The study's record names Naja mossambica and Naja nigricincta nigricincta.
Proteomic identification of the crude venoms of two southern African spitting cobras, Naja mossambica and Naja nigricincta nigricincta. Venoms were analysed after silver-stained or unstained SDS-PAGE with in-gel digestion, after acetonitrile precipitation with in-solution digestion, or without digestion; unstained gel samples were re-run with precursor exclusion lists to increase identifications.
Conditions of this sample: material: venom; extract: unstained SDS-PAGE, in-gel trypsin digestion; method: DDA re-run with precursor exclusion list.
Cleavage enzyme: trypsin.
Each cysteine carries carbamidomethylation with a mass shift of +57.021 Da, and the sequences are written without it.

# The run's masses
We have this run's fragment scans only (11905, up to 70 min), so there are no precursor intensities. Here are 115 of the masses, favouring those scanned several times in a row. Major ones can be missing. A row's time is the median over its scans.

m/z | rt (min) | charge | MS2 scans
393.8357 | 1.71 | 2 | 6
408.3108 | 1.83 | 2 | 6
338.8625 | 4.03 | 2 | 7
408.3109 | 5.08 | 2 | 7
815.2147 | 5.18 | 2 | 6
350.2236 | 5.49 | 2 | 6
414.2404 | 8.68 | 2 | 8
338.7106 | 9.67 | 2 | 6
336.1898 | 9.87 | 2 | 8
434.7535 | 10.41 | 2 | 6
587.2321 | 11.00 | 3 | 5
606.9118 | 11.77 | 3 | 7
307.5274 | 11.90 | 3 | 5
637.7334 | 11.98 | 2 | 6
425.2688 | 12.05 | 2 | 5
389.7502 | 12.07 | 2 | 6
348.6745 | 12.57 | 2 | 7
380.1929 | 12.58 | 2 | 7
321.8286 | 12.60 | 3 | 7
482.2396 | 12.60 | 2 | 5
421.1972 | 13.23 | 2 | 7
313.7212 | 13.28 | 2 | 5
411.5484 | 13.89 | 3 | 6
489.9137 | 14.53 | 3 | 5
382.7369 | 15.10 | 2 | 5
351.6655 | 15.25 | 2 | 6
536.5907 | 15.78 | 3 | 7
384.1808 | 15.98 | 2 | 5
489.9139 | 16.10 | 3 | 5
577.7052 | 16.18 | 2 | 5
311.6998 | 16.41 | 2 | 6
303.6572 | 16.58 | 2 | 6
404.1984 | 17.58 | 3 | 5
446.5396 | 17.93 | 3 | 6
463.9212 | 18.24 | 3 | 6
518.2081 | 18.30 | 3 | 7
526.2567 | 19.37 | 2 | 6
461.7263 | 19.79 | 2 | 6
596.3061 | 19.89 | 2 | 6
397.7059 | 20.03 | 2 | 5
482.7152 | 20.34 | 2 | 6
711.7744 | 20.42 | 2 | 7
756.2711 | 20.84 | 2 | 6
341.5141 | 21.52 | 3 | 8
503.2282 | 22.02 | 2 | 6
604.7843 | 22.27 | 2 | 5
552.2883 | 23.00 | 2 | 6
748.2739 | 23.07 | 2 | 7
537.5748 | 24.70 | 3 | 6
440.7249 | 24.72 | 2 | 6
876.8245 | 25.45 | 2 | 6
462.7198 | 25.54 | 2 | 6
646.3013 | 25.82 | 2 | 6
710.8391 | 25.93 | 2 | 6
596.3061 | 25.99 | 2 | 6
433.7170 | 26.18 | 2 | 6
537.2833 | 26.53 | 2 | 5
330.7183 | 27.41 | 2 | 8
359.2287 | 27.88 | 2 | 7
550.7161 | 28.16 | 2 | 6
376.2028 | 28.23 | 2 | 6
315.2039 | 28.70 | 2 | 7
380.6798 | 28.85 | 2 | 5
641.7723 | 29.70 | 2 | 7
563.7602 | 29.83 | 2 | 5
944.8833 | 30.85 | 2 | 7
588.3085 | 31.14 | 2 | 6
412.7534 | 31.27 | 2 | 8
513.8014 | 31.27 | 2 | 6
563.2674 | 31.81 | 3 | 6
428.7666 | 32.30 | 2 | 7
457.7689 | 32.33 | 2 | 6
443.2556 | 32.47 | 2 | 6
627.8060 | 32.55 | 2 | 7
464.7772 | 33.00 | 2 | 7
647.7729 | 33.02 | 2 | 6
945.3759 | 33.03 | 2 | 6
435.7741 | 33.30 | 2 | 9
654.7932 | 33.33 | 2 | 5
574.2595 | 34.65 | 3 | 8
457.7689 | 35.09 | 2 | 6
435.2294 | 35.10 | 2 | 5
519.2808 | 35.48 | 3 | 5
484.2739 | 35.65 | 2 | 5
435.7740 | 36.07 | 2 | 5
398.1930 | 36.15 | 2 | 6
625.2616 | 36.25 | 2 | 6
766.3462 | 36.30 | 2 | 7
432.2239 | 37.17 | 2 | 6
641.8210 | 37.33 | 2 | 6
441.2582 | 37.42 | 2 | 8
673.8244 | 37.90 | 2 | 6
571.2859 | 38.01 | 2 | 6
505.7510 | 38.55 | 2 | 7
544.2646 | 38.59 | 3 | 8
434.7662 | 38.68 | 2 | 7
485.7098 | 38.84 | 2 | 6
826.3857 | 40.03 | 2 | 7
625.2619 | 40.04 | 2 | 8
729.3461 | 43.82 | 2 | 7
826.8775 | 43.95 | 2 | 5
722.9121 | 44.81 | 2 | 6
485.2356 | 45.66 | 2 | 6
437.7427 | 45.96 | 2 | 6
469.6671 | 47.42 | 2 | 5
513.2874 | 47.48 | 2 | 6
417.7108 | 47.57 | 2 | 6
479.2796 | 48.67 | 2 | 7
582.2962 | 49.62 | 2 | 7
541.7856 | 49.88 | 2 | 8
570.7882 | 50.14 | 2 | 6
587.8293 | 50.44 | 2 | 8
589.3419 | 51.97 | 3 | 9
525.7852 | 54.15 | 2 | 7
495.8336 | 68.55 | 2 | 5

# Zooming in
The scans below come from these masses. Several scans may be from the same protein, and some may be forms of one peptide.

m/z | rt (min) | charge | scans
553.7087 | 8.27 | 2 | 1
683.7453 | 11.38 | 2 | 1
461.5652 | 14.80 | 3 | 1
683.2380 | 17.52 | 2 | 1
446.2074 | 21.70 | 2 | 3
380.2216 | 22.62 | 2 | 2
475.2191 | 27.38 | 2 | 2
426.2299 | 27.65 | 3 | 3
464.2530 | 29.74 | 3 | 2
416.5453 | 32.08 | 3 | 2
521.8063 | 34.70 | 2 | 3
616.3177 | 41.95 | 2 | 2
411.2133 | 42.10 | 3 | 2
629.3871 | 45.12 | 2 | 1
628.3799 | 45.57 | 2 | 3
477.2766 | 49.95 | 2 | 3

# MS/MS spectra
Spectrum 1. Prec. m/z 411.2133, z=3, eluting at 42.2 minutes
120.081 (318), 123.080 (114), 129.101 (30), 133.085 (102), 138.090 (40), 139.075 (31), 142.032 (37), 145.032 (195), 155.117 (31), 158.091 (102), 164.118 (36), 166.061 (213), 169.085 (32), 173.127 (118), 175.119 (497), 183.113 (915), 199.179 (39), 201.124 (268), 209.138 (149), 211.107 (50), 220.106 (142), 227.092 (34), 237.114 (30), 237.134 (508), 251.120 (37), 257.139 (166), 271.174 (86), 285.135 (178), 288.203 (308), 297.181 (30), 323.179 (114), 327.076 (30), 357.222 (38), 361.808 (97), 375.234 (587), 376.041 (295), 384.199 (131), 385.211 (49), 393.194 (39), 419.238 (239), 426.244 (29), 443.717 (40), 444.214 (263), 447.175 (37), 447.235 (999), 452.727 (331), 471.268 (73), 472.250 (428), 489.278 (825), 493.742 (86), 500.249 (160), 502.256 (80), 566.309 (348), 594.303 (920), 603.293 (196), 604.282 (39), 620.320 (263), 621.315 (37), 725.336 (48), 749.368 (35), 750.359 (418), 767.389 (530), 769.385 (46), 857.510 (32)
Peptide call: EVVHFMNSLR, probability 99%
Fragment annotation:
F immonium	120.081
y1-NH3	158.091
y1	175.119
a2	201.124
int VH-CO	209.138
b2-H2O	211.107
int VH	237.134
int HF-CO	257.139
y2-NH3	271.174
int HF	285.135
y2	288.203
y3-H2O	357.222
y3	375.234
y6++	384.199
y7-H2O++	443.717
y7-NH3++	444.214
b4-H2O	447.235
y7++	452.727
y4-H2O	471.268
y4-NH3	472.250
y4	489.278
y8-NH3++	493.742
y8++	502.256
b5-H2O	594.303
y5-NH3	603.293
y5	620.320
b6-H2O	725.336
y6-H2O	749.368
y6-NH3	750.359
y6	767.389

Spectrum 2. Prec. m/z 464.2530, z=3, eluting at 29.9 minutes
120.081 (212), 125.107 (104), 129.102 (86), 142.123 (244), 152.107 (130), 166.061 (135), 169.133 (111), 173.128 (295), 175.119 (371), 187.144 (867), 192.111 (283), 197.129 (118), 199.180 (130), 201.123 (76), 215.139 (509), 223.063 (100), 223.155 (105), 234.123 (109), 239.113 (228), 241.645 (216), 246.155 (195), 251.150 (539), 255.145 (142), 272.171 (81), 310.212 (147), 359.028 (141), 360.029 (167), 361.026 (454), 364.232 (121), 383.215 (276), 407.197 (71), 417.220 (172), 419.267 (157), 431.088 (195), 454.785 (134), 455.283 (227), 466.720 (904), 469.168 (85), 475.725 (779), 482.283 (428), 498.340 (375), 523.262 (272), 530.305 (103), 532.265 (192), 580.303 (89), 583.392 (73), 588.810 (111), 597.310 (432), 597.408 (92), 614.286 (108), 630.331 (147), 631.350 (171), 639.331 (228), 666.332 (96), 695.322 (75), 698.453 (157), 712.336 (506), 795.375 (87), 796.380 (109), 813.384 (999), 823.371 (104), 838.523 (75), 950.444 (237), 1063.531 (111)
Peptide call: LTILHTN[Deamidated]DVHAR, probability 99%
Fragment annotation:
y1	175.119
a2	187.144
y3++	192.111
b2-H2O	197.129
b2	215.139
int LH-CO	223.155
int HT	239.113
y4++	241.645
y2	246.155
int LH	251.150
b3-H2O	310.212
int ILH	364.232
y3	383.215
y7++	407.197
y8-H2O++	466.720
int HTN[Deamidated]D	469.168
y8++	475.725
y4	482.283
y9-H2O++	523.262
y9++	532.265
y10++	588.810
y5	597.310
y11-H2O++	630.331
y11++	639.331
y6	712.336
y7-H2O	795.375
y7	813.384
y8	950.444
y9	1063.531

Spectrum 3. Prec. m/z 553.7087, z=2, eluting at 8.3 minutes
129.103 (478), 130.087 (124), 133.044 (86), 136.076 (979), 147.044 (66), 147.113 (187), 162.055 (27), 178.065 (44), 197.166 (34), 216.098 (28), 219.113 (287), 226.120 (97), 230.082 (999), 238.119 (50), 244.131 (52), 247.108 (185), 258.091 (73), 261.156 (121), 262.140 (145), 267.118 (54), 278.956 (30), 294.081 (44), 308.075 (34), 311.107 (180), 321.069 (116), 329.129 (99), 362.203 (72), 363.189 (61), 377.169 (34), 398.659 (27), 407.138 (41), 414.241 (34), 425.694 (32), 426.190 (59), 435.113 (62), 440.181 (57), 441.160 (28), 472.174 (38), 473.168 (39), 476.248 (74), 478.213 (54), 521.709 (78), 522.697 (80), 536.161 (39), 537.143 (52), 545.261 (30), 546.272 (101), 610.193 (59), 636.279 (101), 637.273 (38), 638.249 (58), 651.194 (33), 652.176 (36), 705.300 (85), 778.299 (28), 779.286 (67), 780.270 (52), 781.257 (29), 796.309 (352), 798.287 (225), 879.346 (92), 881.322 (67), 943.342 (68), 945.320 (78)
Peptide call: YM[Oxidation]CCNTNK, probability 99%
Fragment annotation:
y1-H2O	129.103
y1-NH3	130.087
C(cam) immonium	133.044
Y immonium	136.076
y1	147.113
y2-NH3	244.131
b2-CH4SO	247.108
y2	261.156
b2	311.107
y3	362.203
y6++	398.659
b3-CH4SO	407.138
int CCN	435.113
y7++	472.174
y4	476.248
precursor-CH4SO++	521.709
int CCNT	536.161
y5	636.279
y6-H2O	778.299
y6-NH3	779.286
y6	796.309
y7-CH4SO	879.346
y7	943.342

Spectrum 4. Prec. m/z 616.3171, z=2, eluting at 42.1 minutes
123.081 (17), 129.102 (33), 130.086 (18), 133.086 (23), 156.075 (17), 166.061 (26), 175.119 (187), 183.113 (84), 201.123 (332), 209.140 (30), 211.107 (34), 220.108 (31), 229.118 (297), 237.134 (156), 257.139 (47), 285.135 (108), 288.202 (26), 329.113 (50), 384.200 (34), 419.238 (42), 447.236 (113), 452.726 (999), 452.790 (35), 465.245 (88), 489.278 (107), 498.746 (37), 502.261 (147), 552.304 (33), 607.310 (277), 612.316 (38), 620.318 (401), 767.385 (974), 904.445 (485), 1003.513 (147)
Same neutral mass as scan 1, in a different charge state and at about the same time. Recurring here: scan 1's y1, y2, y4, y5, y6, y6++, y7++ and y8++.
Peptide call: EVVHFMNSLR, probability 99%
Fragment annotation:
y1	175.119
a2	201.123
int VH-CO	209.140
b2-H2O	211.107
b2	229.118
int VH	237.134
int HF-CO	257.139
int HF	285.135
y2	288.202
y6++	384.200
b4-H2O	447.236
y7++	452.726
b4	465.245
y4	489.278
y8++	502.261
precursor-H2O++	607.310
b5	612.316
y5	620.318
y6	767.385
y7	904.445
y8	1003.513

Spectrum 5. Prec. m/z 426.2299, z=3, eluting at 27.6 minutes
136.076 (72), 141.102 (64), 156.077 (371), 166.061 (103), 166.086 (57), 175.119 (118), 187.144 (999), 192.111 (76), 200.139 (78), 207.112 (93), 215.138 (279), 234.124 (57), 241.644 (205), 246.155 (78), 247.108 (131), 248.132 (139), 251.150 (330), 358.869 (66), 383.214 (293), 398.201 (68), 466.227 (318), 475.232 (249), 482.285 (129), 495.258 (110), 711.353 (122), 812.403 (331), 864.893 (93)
Compared with scan 2, the neutral mass is about 114.07 Da lighter. Recurring here: scan 2's y1, y2, y3, y3++, y4 and y4++. Shifted by that mass, divided by the ion's charge: scan 2's y9++ to 475.232 (y8++ here).
Peptide call: TILHTNDVHAR, probability 99%
Fragment annotation:
y1	175.119
a2	187.144
y3++	192.111
b2	215.138
y4++	241.644
y2	246.155
int LH	251.150
y3	383.214
b7++	398.201
y8-H2O++	466.227
y8++	475.232
y4	482.285
y6	711.353
y7	812.403

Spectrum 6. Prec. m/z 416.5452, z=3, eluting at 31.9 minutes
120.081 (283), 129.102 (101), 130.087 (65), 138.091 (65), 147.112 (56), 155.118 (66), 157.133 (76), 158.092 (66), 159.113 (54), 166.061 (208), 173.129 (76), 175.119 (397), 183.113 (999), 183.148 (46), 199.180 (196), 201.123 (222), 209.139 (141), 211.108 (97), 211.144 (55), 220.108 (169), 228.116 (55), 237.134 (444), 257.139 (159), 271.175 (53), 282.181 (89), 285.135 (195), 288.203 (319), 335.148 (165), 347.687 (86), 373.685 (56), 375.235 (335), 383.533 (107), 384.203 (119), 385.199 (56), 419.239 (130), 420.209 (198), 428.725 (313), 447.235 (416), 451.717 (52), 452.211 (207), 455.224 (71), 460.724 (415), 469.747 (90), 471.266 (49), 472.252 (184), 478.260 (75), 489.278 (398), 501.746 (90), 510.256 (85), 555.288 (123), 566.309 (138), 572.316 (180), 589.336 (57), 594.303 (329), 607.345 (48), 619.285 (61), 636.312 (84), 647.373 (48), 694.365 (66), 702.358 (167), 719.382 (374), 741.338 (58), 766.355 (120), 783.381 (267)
Compared with scan 4, this peptide measures about 15.99 Da heavier. Shared peaks include scan 4's y1, y2 and y4. Moved by the same mass, divided by the ion's charge: that scan's y5 to 636.312, y6 to 783.381, y7++ to 460.724, y8++ to 510.256.
Peptide call: EVVHFM[Oxidation]NSLR, probability 99%
Fragment annotation:
F immonium	120.081
y1-NH3	158.092
y1	175.119
a2	201.123
int VH-CO	209.139
b2-H2O	211.108
int VH	237.134
int HF-CO	257.139
y2-NH3	271.175
int HF	285.135
y2	288.203
y3	375.235
int VHF	384.203
y7-CH4SO++	428.725
b4-H2O	447.235
y7-H2O++	451.717
y7-NH3++	452.211
y7++	460.724
y4-H2O	471.266
y4-NH3	472.252
y8-CH4SO++	478.260
y4	489.278
y8-NH3++	501.746
y8++	510.256
y5-CH4SO	572.316
b5-H2O	594.303
y5-NH3	619.285
y5	636.312
y6-CH4SO	719.382
b6-H2O	741.338
y6-NH3	766.355
y6	783.381

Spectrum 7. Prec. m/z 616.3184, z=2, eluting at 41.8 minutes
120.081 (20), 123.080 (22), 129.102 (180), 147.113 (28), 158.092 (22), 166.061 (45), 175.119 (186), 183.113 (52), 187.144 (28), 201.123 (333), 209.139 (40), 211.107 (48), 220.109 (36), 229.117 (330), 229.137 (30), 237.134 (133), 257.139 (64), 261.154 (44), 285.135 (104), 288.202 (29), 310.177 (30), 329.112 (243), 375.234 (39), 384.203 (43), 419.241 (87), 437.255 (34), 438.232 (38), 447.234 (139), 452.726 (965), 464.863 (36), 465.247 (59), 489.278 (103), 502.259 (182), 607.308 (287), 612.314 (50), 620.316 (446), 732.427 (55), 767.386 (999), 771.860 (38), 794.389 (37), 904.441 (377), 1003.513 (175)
The same precursor as scan 4 and at about the same time. Recurring here: scan 4's y2, y4, y5, y6, y7, y7++, y8 and y8++.
Peptide call: EVVHFMNSLR, probability 99%
Fragment annotation:
F immonium	120.081
y1-NH3	158.092
y1	175.119
a2	201.123
int VH-CO	209.139
b2-H2O	211.107
b2	229.117
int VH	237.134
int HF-CO	257.139
int HF	285.135
y2	288.202
b3-H2O	310.177
y3	375.234
int VHF	384.203
b4-H2O	447.234
y7++	452.726
b4	465.247
y4	489.278
y8++	502.259
precursor-H2O++	607.308
b5	612.314
y5	620.316
y6	767.386
y7	904.441
y8	1003.513

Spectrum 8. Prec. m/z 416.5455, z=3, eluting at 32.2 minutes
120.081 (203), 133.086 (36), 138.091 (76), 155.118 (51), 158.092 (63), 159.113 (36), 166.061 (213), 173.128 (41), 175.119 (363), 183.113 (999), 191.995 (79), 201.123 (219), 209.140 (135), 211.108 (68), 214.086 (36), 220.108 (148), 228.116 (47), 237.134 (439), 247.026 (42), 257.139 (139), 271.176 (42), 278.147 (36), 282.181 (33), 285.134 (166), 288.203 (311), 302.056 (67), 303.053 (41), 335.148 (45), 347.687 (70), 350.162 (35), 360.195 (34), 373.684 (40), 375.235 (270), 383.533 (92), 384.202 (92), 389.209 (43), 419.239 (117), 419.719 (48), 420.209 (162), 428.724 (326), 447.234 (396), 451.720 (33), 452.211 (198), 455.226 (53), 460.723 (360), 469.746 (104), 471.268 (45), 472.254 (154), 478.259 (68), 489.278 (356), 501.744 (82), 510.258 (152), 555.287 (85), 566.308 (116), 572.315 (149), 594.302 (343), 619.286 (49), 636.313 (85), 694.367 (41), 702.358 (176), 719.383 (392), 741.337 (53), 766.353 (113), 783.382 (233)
The same precursor as scan 6 and at about the same time. Shared peaks include scan 6's y1, y2, y3, y4, y5, y6, y7++ and y8++.
Peptide call: EVVHFM[Oxidation]NSLR, probability 99%
Fragment annotation:
F immonium	120.081
y1-NH3	158.092
y1	175.119
a2	201.123
int VH-CO	209.140
b2-H2O	211.108
int VH	237.134
int HF-CO	257.139
y2-NH3	271.176
int HF	285.134
y2	288.203
y3	375.235
int VHF	384.202
y7-CH4SO++	428.724
b4-H2O	447.234
y7-H2O++	451.720
y7-NH3++	452.211
y7++	460.723
y4-H2O	471.268
y4-NH3	472.254
y8-CH4SO++	478.259
y4	489.278
y8-NH3++	501.744
y8++	510.258
y5-CH4SO	572.315
b5-H2O	594.302
y5-NH3	619.286
y5	636.313
y6-CH4SO	719.383
b6-H2O	741.337
y6-NH3	766.353
y6	783.382

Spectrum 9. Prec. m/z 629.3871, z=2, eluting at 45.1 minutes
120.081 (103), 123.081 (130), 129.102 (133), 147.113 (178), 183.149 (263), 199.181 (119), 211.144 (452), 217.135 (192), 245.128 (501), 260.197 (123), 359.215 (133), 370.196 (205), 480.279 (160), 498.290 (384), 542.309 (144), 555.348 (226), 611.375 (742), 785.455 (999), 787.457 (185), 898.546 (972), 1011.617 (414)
Peptide call: FPILSANIRPK at M+2, probability 65%
Fragment annotation:
F immonium	120.081
y1-H2O	129.102
y1	147.113
int PI-CO	183.149
int PI	211.144
a2	217.135
b2	245.128
b9-NH3++	498.290
y7	785.455
y8	898.546
y9	1011.617

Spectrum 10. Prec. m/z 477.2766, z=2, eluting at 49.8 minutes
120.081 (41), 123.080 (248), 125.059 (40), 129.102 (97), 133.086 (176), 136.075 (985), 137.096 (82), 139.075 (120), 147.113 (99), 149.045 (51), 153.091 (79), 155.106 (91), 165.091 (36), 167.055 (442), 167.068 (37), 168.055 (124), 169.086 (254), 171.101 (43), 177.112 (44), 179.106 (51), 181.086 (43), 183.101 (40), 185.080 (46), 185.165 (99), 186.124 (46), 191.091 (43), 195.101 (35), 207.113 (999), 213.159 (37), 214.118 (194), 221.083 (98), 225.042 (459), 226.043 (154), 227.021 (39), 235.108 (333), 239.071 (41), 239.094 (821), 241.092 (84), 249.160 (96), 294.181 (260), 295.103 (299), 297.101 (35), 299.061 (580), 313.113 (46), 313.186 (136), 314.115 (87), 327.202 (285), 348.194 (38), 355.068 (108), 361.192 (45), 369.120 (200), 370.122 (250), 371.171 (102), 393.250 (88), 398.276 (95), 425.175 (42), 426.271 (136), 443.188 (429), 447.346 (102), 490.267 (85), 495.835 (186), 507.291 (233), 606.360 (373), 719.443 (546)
Peptide call: AYIVNVFK, probability 99%
Fragment annotation:
F immonium	120.081
y1-H2O	129.102
Y immonium	136.075
y1	147.113
a2	207.113
b2	235.108
y2	294.181
int VNV	313.186
int IVN	327.202
b3	348.194
y3	393.250
int IVNV	426.271
y4-NH3	490.267
y4	507.291
y5	606.360
y6	719.443

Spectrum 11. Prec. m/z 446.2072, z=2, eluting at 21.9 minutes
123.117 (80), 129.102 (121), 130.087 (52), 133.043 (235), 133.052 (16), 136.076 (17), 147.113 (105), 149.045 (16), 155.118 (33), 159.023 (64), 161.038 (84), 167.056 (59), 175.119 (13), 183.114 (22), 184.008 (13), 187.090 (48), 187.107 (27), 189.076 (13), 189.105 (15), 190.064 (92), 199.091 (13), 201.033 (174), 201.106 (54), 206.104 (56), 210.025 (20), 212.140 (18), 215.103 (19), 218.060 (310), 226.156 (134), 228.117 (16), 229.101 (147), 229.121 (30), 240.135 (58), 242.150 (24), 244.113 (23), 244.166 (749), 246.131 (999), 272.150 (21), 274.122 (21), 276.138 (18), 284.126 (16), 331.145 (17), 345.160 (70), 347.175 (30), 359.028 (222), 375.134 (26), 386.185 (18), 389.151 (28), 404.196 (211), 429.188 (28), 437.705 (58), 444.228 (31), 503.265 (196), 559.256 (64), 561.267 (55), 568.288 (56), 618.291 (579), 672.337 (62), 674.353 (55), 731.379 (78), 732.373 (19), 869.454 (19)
Peptide call: CIDVCPK, probability 99%
Fragment annotation:
y1-H2O	129.102
y1-NH3	130.087
a1	133.043
y1	147.113
int DV-CO	187.107
int DV	215.103
y2-H2O	226.156
int ID	229.121
y2	244.166
b2	274.122
int DVC	375.134
y3-H2O	386.185
b3	389.151
y3	404.196
y4	503.265
y5	618.291
y6	731.379

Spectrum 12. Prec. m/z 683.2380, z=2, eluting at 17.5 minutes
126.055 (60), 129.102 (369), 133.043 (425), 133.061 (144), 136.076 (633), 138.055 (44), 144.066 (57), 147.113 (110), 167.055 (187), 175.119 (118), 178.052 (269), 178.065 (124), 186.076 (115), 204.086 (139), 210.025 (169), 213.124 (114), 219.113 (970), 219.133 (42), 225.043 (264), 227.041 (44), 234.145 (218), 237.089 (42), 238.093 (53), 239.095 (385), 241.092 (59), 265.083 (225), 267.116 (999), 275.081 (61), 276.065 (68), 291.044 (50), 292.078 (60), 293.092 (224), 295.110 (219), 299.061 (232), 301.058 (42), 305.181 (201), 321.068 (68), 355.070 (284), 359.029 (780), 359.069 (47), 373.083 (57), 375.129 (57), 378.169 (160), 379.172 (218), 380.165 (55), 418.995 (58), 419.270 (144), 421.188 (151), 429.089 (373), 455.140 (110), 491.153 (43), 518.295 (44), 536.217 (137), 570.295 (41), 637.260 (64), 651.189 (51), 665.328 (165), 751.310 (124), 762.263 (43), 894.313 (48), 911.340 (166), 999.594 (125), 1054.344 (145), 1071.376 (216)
Peptide call: YMCCNTDKCN, probability 85%
Fragment annotation:
C(cam) immonium	133.043
y1	133.061
Y immonium	136.076
a2	267.116
y2-H2O	275.081
y2-NH3	276.065
y2	293.092
b2	295.110
y3	421.188
b3	455.140
y4	536.217
y5	637.260
y6	751.310
y7-NH3	894.313
y7	911.340
y8-NH3	1054.344
y8	1071.376

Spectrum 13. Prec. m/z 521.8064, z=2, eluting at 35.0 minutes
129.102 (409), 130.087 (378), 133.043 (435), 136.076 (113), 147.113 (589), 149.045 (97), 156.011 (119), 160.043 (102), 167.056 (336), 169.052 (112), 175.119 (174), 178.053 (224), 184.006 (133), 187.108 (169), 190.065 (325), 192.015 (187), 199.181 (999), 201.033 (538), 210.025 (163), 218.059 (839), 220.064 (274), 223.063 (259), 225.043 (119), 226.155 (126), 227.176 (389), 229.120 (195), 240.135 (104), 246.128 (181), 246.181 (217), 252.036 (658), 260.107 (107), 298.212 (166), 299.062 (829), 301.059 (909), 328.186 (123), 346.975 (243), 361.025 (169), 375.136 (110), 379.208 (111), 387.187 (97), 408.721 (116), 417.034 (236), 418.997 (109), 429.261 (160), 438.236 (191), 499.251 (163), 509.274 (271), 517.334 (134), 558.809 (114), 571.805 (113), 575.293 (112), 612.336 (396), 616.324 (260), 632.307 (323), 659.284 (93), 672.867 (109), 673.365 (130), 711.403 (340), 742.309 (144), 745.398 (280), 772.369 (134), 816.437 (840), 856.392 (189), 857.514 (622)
Peptide call: IIALGHSGFK, probability 99%
Fragment annotation:
y1-H2O	129.102
y1-NH3	130.087
y1	147.113
a2	199.181
b2	227.176
b3	298.212
int ALGH	379.208
y8++	408.721
y4	438.236
y5	575.293
y7	745.398
y8	816.437

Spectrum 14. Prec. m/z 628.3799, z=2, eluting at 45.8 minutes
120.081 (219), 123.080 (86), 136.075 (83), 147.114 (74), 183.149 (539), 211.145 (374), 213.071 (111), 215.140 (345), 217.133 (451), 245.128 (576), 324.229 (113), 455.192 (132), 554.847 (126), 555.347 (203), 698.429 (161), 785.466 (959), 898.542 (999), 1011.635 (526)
Peptide call: FPILSANIRPK, probability 99%
Fragment annotation:
F immonium	120.081
y1	147.114
int PI-CO	183.149
int PI	211.145
a2	217.133
b2	245.128
int PIL	324.229
y10++	554.847
y6	698.429
y7	785.466
y8	898.542
y9	1011.635

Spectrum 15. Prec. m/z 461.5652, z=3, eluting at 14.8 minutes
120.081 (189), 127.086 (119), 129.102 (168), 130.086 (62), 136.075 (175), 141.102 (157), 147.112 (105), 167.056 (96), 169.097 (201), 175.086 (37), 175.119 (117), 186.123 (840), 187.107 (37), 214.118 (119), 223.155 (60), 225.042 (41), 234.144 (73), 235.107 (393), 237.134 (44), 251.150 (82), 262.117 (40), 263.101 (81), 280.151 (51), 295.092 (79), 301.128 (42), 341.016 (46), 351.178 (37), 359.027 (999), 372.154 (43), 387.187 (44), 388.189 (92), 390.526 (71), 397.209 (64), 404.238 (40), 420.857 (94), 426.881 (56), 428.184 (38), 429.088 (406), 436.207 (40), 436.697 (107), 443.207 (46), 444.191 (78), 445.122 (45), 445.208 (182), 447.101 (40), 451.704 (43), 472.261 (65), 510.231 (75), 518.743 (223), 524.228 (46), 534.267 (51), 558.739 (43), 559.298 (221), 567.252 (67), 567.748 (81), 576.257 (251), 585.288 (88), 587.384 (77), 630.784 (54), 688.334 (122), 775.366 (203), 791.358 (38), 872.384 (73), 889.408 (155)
Peptide call: NVHLQQEHYSK, probability 90%
Fragment annotation:
y1-H2O	129.102
y1-NH3	130.086
Y immonium	136.075
y1	147.112
a2	186.123
b2	214.118
y2	234.144
b3	351.178
y6-H2O++	387.187
y9+++	390.526
y3	397.209
y7-NH3++	451.704
y4	534.267
y9++	585.288
y6	791.358

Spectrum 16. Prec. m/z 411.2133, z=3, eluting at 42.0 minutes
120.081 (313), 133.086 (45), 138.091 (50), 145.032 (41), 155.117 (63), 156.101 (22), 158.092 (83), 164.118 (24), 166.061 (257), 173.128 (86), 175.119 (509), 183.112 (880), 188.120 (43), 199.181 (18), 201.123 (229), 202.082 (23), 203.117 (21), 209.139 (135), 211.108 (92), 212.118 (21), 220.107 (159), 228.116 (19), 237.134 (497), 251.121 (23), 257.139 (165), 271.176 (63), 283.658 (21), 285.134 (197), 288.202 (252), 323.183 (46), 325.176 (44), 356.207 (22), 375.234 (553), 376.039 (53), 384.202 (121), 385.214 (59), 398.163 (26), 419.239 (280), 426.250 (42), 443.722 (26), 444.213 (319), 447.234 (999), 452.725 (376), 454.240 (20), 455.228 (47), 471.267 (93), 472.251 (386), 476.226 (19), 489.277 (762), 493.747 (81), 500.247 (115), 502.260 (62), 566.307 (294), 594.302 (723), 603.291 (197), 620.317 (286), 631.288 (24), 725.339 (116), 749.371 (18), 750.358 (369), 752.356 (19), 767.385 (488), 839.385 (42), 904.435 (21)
The same precursor as scan 1 and at about the same time. The peaks in common include that scan's y1, y2, y3, y4, y5, y6, y7++ and y8++.
Peptide call: EVVHFMNSLR, probability 99%
Fragment annotation:
F immonium	120.081
y1-NH3	158.092
y1	175.119
y3++	188.120
a2	201.123
int NS	202.082
int VH-CO	209.139
b2-H2O	211.108
int VH	237.134
int HF-CO	257.139
y2-NH3	271.176
int HF	285.134
y2	288.202
y3	375.234
int VHF	384.202
y7-H2O++	443.722
y7-NH3++	444.213
b4-H2O	447.234
y7++	452.725
y4-H2O	471.267
y4-NH3	472.251
y4	489.277
y8-NH3++	493.747
y8++	502.260
b5-H2O	594.302
y5-NH3	603.291
y5	620.317
b6-H2O	725.339
y6-H2O	749.371
y6-NH3	750.358
y6	767.385
b7-H2O	839.385
y7	904.435

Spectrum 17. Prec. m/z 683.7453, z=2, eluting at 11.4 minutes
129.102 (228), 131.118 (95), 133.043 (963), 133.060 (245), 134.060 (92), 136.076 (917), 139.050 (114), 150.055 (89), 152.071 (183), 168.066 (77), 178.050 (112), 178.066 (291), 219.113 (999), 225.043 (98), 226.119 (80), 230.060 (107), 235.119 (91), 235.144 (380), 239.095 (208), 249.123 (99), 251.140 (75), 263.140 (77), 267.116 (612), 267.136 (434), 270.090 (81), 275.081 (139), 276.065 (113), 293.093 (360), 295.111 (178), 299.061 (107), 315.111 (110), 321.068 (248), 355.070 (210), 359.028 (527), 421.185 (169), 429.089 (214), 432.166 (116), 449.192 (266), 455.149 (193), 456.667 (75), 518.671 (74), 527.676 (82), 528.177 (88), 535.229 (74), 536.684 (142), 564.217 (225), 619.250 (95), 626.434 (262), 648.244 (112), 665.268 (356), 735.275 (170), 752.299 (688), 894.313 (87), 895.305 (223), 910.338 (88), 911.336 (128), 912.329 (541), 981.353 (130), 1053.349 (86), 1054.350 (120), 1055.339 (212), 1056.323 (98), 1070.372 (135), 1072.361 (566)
Peptide call: YMCCNTNKCN at M+2, probability 55%; alternatively YMCCN[Deamidated]TNKCN at M+1, probability 20%
Fragment annotation, taking the likeliest candidate:
C(cam) immonium	133.043
y1	133.060
Y immonium	136.076
a2	267.116
y2-H2O	275.081
y2-NH3	276.065
y2	293.093
b2	295.111
y3	421.185
b3	455.149
y4	535.229
y5-NH3	619.250
y7	910.338
y7 iso1	911.336
y8-NH3	1053.349
y8-NH3 iso1	1054.350
y8	1070.372

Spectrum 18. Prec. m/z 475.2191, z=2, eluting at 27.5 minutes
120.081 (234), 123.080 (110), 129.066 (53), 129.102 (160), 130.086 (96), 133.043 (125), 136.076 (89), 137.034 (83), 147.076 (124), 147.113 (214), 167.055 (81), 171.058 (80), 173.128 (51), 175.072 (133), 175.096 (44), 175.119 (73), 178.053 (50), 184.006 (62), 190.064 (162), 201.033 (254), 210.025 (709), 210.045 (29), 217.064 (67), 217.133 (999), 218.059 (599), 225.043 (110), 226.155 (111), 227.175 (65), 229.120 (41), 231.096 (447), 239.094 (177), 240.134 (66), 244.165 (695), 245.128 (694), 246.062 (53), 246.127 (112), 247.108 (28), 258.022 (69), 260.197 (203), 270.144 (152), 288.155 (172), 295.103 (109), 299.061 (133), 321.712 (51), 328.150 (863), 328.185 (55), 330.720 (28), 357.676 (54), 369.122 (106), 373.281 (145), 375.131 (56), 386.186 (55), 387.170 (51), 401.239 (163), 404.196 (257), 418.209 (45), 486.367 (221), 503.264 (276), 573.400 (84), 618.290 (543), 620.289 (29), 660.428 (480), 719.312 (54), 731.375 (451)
Peptide call: GCIDVCPK at M+1, probability 99%
Fragment annotation:
y1-H2O	129.102
y1-NH3	130.086
C(cam) immonium	133.043
y1	147.113
a2	190.064
b2	218.059
y2-H2O	226.155
y2	244.165
int IDV	328.185
y6-NH3++	357.676
int DVC	375.131
y3-H2O	386.186
y3-NH3	387.170
y3	404.196
y4	503.264
y5	618.290
y6	731.375

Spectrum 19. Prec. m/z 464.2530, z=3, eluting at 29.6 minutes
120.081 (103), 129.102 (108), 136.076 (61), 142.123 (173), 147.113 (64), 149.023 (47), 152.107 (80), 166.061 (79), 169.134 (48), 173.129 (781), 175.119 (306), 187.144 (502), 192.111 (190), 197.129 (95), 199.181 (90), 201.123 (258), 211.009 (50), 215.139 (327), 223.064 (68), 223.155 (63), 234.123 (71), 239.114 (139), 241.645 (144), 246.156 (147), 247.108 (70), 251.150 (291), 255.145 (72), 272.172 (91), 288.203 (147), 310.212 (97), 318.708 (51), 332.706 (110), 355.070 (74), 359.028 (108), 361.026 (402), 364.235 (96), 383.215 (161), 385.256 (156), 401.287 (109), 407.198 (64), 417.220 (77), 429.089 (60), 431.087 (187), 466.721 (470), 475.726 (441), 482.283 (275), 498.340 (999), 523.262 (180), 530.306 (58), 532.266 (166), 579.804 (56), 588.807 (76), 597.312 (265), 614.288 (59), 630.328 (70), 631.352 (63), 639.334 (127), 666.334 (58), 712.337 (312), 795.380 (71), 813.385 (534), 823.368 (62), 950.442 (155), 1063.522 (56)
Same precursor as scan 2 and at about the same time. The peaks in common include scan 2's y7, y7++, y8, y8++, y9, y9++, y10++ and y11++.
Peptide call: LTILHTN[Deamidated]DVHAR, probability 99%
Fragment annotation:
y1	175.119
a2	187.144
y3++	192.111
b2-H2O	197.129
b2	215.139
int LH-CO	223.155
int HT	239.114
y4++	241.645
y2	246.156
int LH	251.150
b3-H2O	310.212
int ILH	364.235
y3	383.215
y7++	407.198
y8-H2O++	466.721
y8++	475.726
y4	482.283
y9-H2O++	523.262
y9++	532.266
y10-H2O++	579.804
y10++	588.807
y5	597.312
y11-H2O++	630.328
y11++	639.334
y6	712.337
y7-H2O	795.380
y7	813.385
y8	950.442
y9	1063.522

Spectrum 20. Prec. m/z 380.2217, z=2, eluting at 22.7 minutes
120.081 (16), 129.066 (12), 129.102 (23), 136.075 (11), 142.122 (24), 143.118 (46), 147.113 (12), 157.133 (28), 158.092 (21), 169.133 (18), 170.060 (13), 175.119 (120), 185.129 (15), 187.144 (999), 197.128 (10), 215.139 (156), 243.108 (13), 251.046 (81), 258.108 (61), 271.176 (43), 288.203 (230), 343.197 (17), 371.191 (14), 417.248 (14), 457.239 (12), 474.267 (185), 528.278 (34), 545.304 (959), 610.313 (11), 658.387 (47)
Peptide call: TLAGEIR, probability 99%
Fragment annotation:
int AG	129.066
int LA-CO	157.133
y1-NH3	158.092
y1	175.119
int LA	185.129
a2	187.144
b2-H2O	197.128
b2	215.139
int AGE	258.108
y2-NH3	271.176
y2	288.203
b4	343.197
int LAGE	371.191
y3	417.248
y4-NH3	457.239
y4	474.267
y5-NH3	528.278
y5	545.304
y6	658.387

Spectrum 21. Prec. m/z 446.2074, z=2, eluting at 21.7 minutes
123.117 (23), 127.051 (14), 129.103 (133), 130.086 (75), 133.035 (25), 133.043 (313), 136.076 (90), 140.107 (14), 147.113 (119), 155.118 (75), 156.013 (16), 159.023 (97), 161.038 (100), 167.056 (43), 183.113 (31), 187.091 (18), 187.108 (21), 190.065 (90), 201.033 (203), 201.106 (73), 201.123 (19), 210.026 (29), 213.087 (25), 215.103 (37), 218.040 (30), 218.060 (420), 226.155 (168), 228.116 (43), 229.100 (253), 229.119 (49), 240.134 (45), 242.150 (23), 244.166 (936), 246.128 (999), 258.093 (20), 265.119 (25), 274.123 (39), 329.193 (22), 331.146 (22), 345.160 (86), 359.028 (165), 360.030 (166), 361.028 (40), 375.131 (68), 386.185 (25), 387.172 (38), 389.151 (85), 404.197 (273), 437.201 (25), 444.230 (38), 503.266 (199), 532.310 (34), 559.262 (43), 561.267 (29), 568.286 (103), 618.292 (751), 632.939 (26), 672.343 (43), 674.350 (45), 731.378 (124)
Same precursor as scan 11 and at about the same time. Shared peaks include scan 11's b2, b3, y1, y2, y3, y4, y5 and y6.
Peptide call: CIDVCPK, probability 99%
Fragment annotation:
y1-H2O	129.103
y1-NH3	130.086
a1	133.043
y1	147.113
int DV-CO	187.108
int ID-CO	201.123
int DV	215.103
y2-H2O	226.155
int ID	229.119
y2	244.166
a2	246.128
int CP	258.093
b2	274.123
int DVC	375.131
y3-H2O	386.185
y3-NH3	387.172
b3	389.151
y3	404.197
precursor-H2O++	437.201
y4	503.266
y5	618.292
y6	731.378

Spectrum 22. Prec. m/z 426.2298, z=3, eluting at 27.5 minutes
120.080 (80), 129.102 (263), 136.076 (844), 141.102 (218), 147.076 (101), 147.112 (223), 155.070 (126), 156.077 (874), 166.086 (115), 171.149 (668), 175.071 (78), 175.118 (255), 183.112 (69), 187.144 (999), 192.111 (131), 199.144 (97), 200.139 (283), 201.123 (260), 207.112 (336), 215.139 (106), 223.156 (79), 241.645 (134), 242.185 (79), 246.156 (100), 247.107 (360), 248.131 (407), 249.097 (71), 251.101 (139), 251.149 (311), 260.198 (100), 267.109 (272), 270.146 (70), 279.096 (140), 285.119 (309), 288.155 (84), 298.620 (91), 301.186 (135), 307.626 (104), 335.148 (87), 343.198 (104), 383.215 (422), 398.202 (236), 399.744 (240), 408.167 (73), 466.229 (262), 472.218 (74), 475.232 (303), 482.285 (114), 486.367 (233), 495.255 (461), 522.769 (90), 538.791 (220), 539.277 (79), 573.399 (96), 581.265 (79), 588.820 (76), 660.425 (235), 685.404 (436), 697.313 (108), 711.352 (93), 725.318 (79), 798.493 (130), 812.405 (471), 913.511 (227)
The same precursor as scan 5 and at about the same time. The peaks in common include scan 5's y2, y3, y3++, y4, y4++, y6, y7 and y8++.
Peptide call: TILHTNDVHAR, probability 99%
Fragment annotation:
y1	175.118
a2	187.144
y3++	192.111
b2	215.139
y4++	241.645
y2	246.156
y3	383.215
b7++	398.202
y8-H2O++	466.229
y8++	475.232
y4	482.285
y9-H2O++	522.769
y6	711.352
y7	812.405

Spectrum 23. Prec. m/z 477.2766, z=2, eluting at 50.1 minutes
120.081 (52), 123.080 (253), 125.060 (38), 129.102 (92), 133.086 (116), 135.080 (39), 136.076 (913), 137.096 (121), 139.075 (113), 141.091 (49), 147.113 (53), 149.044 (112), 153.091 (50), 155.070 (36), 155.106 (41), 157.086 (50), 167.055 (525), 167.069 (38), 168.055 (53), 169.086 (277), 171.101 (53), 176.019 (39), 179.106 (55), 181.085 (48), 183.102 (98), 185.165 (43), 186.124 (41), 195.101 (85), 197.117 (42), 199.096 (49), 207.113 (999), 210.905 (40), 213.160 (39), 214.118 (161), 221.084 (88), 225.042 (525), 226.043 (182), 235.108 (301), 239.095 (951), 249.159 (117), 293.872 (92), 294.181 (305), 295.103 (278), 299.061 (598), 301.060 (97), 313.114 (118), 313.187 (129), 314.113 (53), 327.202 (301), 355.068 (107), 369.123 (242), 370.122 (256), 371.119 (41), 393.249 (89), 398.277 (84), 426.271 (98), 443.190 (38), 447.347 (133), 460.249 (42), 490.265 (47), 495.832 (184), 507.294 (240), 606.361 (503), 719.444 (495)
Same precursor as scan 10 and at about the same time. Recurring here: scan 10's b2, y1, y2, y3, y4, y5 and y6.
Peptide call: AYIVNVFK, probability 99%
Fragment annotation:
F immonium	120.081
y1-H2O	129.102
Y immonium	136.076
y1	147.113
a2	207.113
b2	235.108
y2	294.181
int VNV	313.187
int IVN	327.202
y3	393.249
int IVNV	426.271
y4-NH3	490.265
y4	507.294
y5	606.361
y6	719.444

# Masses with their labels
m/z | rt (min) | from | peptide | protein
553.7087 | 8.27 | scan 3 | YM[Oxidation]CCNTNK | Cytotoxin 1 (P01467)
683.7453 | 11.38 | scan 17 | YMCCNTNKCN at M+2 (uncertain) | Cytotoxin 1 (P01467), if the peptide is right
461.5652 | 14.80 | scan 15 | NVHLQQEHYSK | ERAP1
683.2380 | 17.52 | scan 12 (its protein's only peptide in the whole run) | YMCCNTDKCN | Cytotoxin 2 (P01469) (rests on one peptide)
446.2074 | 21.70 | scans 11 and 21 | CIDVCPK | Cytotoxin 1 (P01467)
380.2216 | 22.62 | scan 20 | TLAGEIR | ERAP1
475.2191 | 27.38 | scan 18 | GCIDVCPK at M+1 | Cytotoxin 1 (P01467)
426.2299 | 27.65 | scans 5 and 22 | TILHTNDVHAR | Snake venom 5'-nucleotidase (A0A8C6XAL5)
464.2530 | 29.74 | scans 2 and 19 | LTILHTN[Deamidated]DVHAR | Snake venom 5'-nucleotidase (A0A8C6XAL5)
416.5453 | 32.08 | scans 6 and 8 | EVVHFM[Oxidation]NSLR | Snake venom 5'-nucleotidase (A0A8C6XAL5)
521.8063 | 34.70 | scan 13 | IIALGHSGFK | Snake venom 5'-nucleotidase (A0A8C6XAL5)
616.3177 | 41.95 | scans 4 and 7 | EVVHFMNSLR | Snake venom 5'-nucleotidase (A0A8C6XAL5)
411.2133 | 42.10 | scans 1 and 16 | EVVHFMNSLR | Snake venom 5'-nucleotidase (A0A8C6XAL5)
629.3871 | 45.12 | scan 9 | FPILSANIRPK at M+2 (uncertain) | Snake venom 5'-nucleotidase (A0A8C6XAL5), if the peptide is right
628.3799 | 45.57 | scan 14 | FPILSANIRPK | Snake venom 5'-nucleotidase (A0A8C6XAL5)
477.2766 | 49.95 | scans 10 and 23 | AYIVNVFK | ERAP1

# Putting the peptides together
- Scans 1, 2, 4, 5, 6, 7, 8, 13, 14, 16, 19 and 22: 5 peptides of Snake venom 5'-nucleotidase (A0A8C6XAL5, Naja naja). These scans cover residues 24-35, 94-103, 131-141 and 209-218 of its 568 residues. Scan 9 may belong here too.
- Scans 3, 11, 18 and 21: 3 peptides of Cytotoxin 1 (P01467, Naja mossambica). These scans cover residues 37-44 and 51-58 of its 60 residues. Scan 17 may belong here too.
- Scans 10, 15, 20 and 23: 3 peptides of Aminopeptidase (ERAP1, A0A8C6XE13, Naja naja). These scans cover residues 162-168, 536-546 and 696-703 of its 934 residues.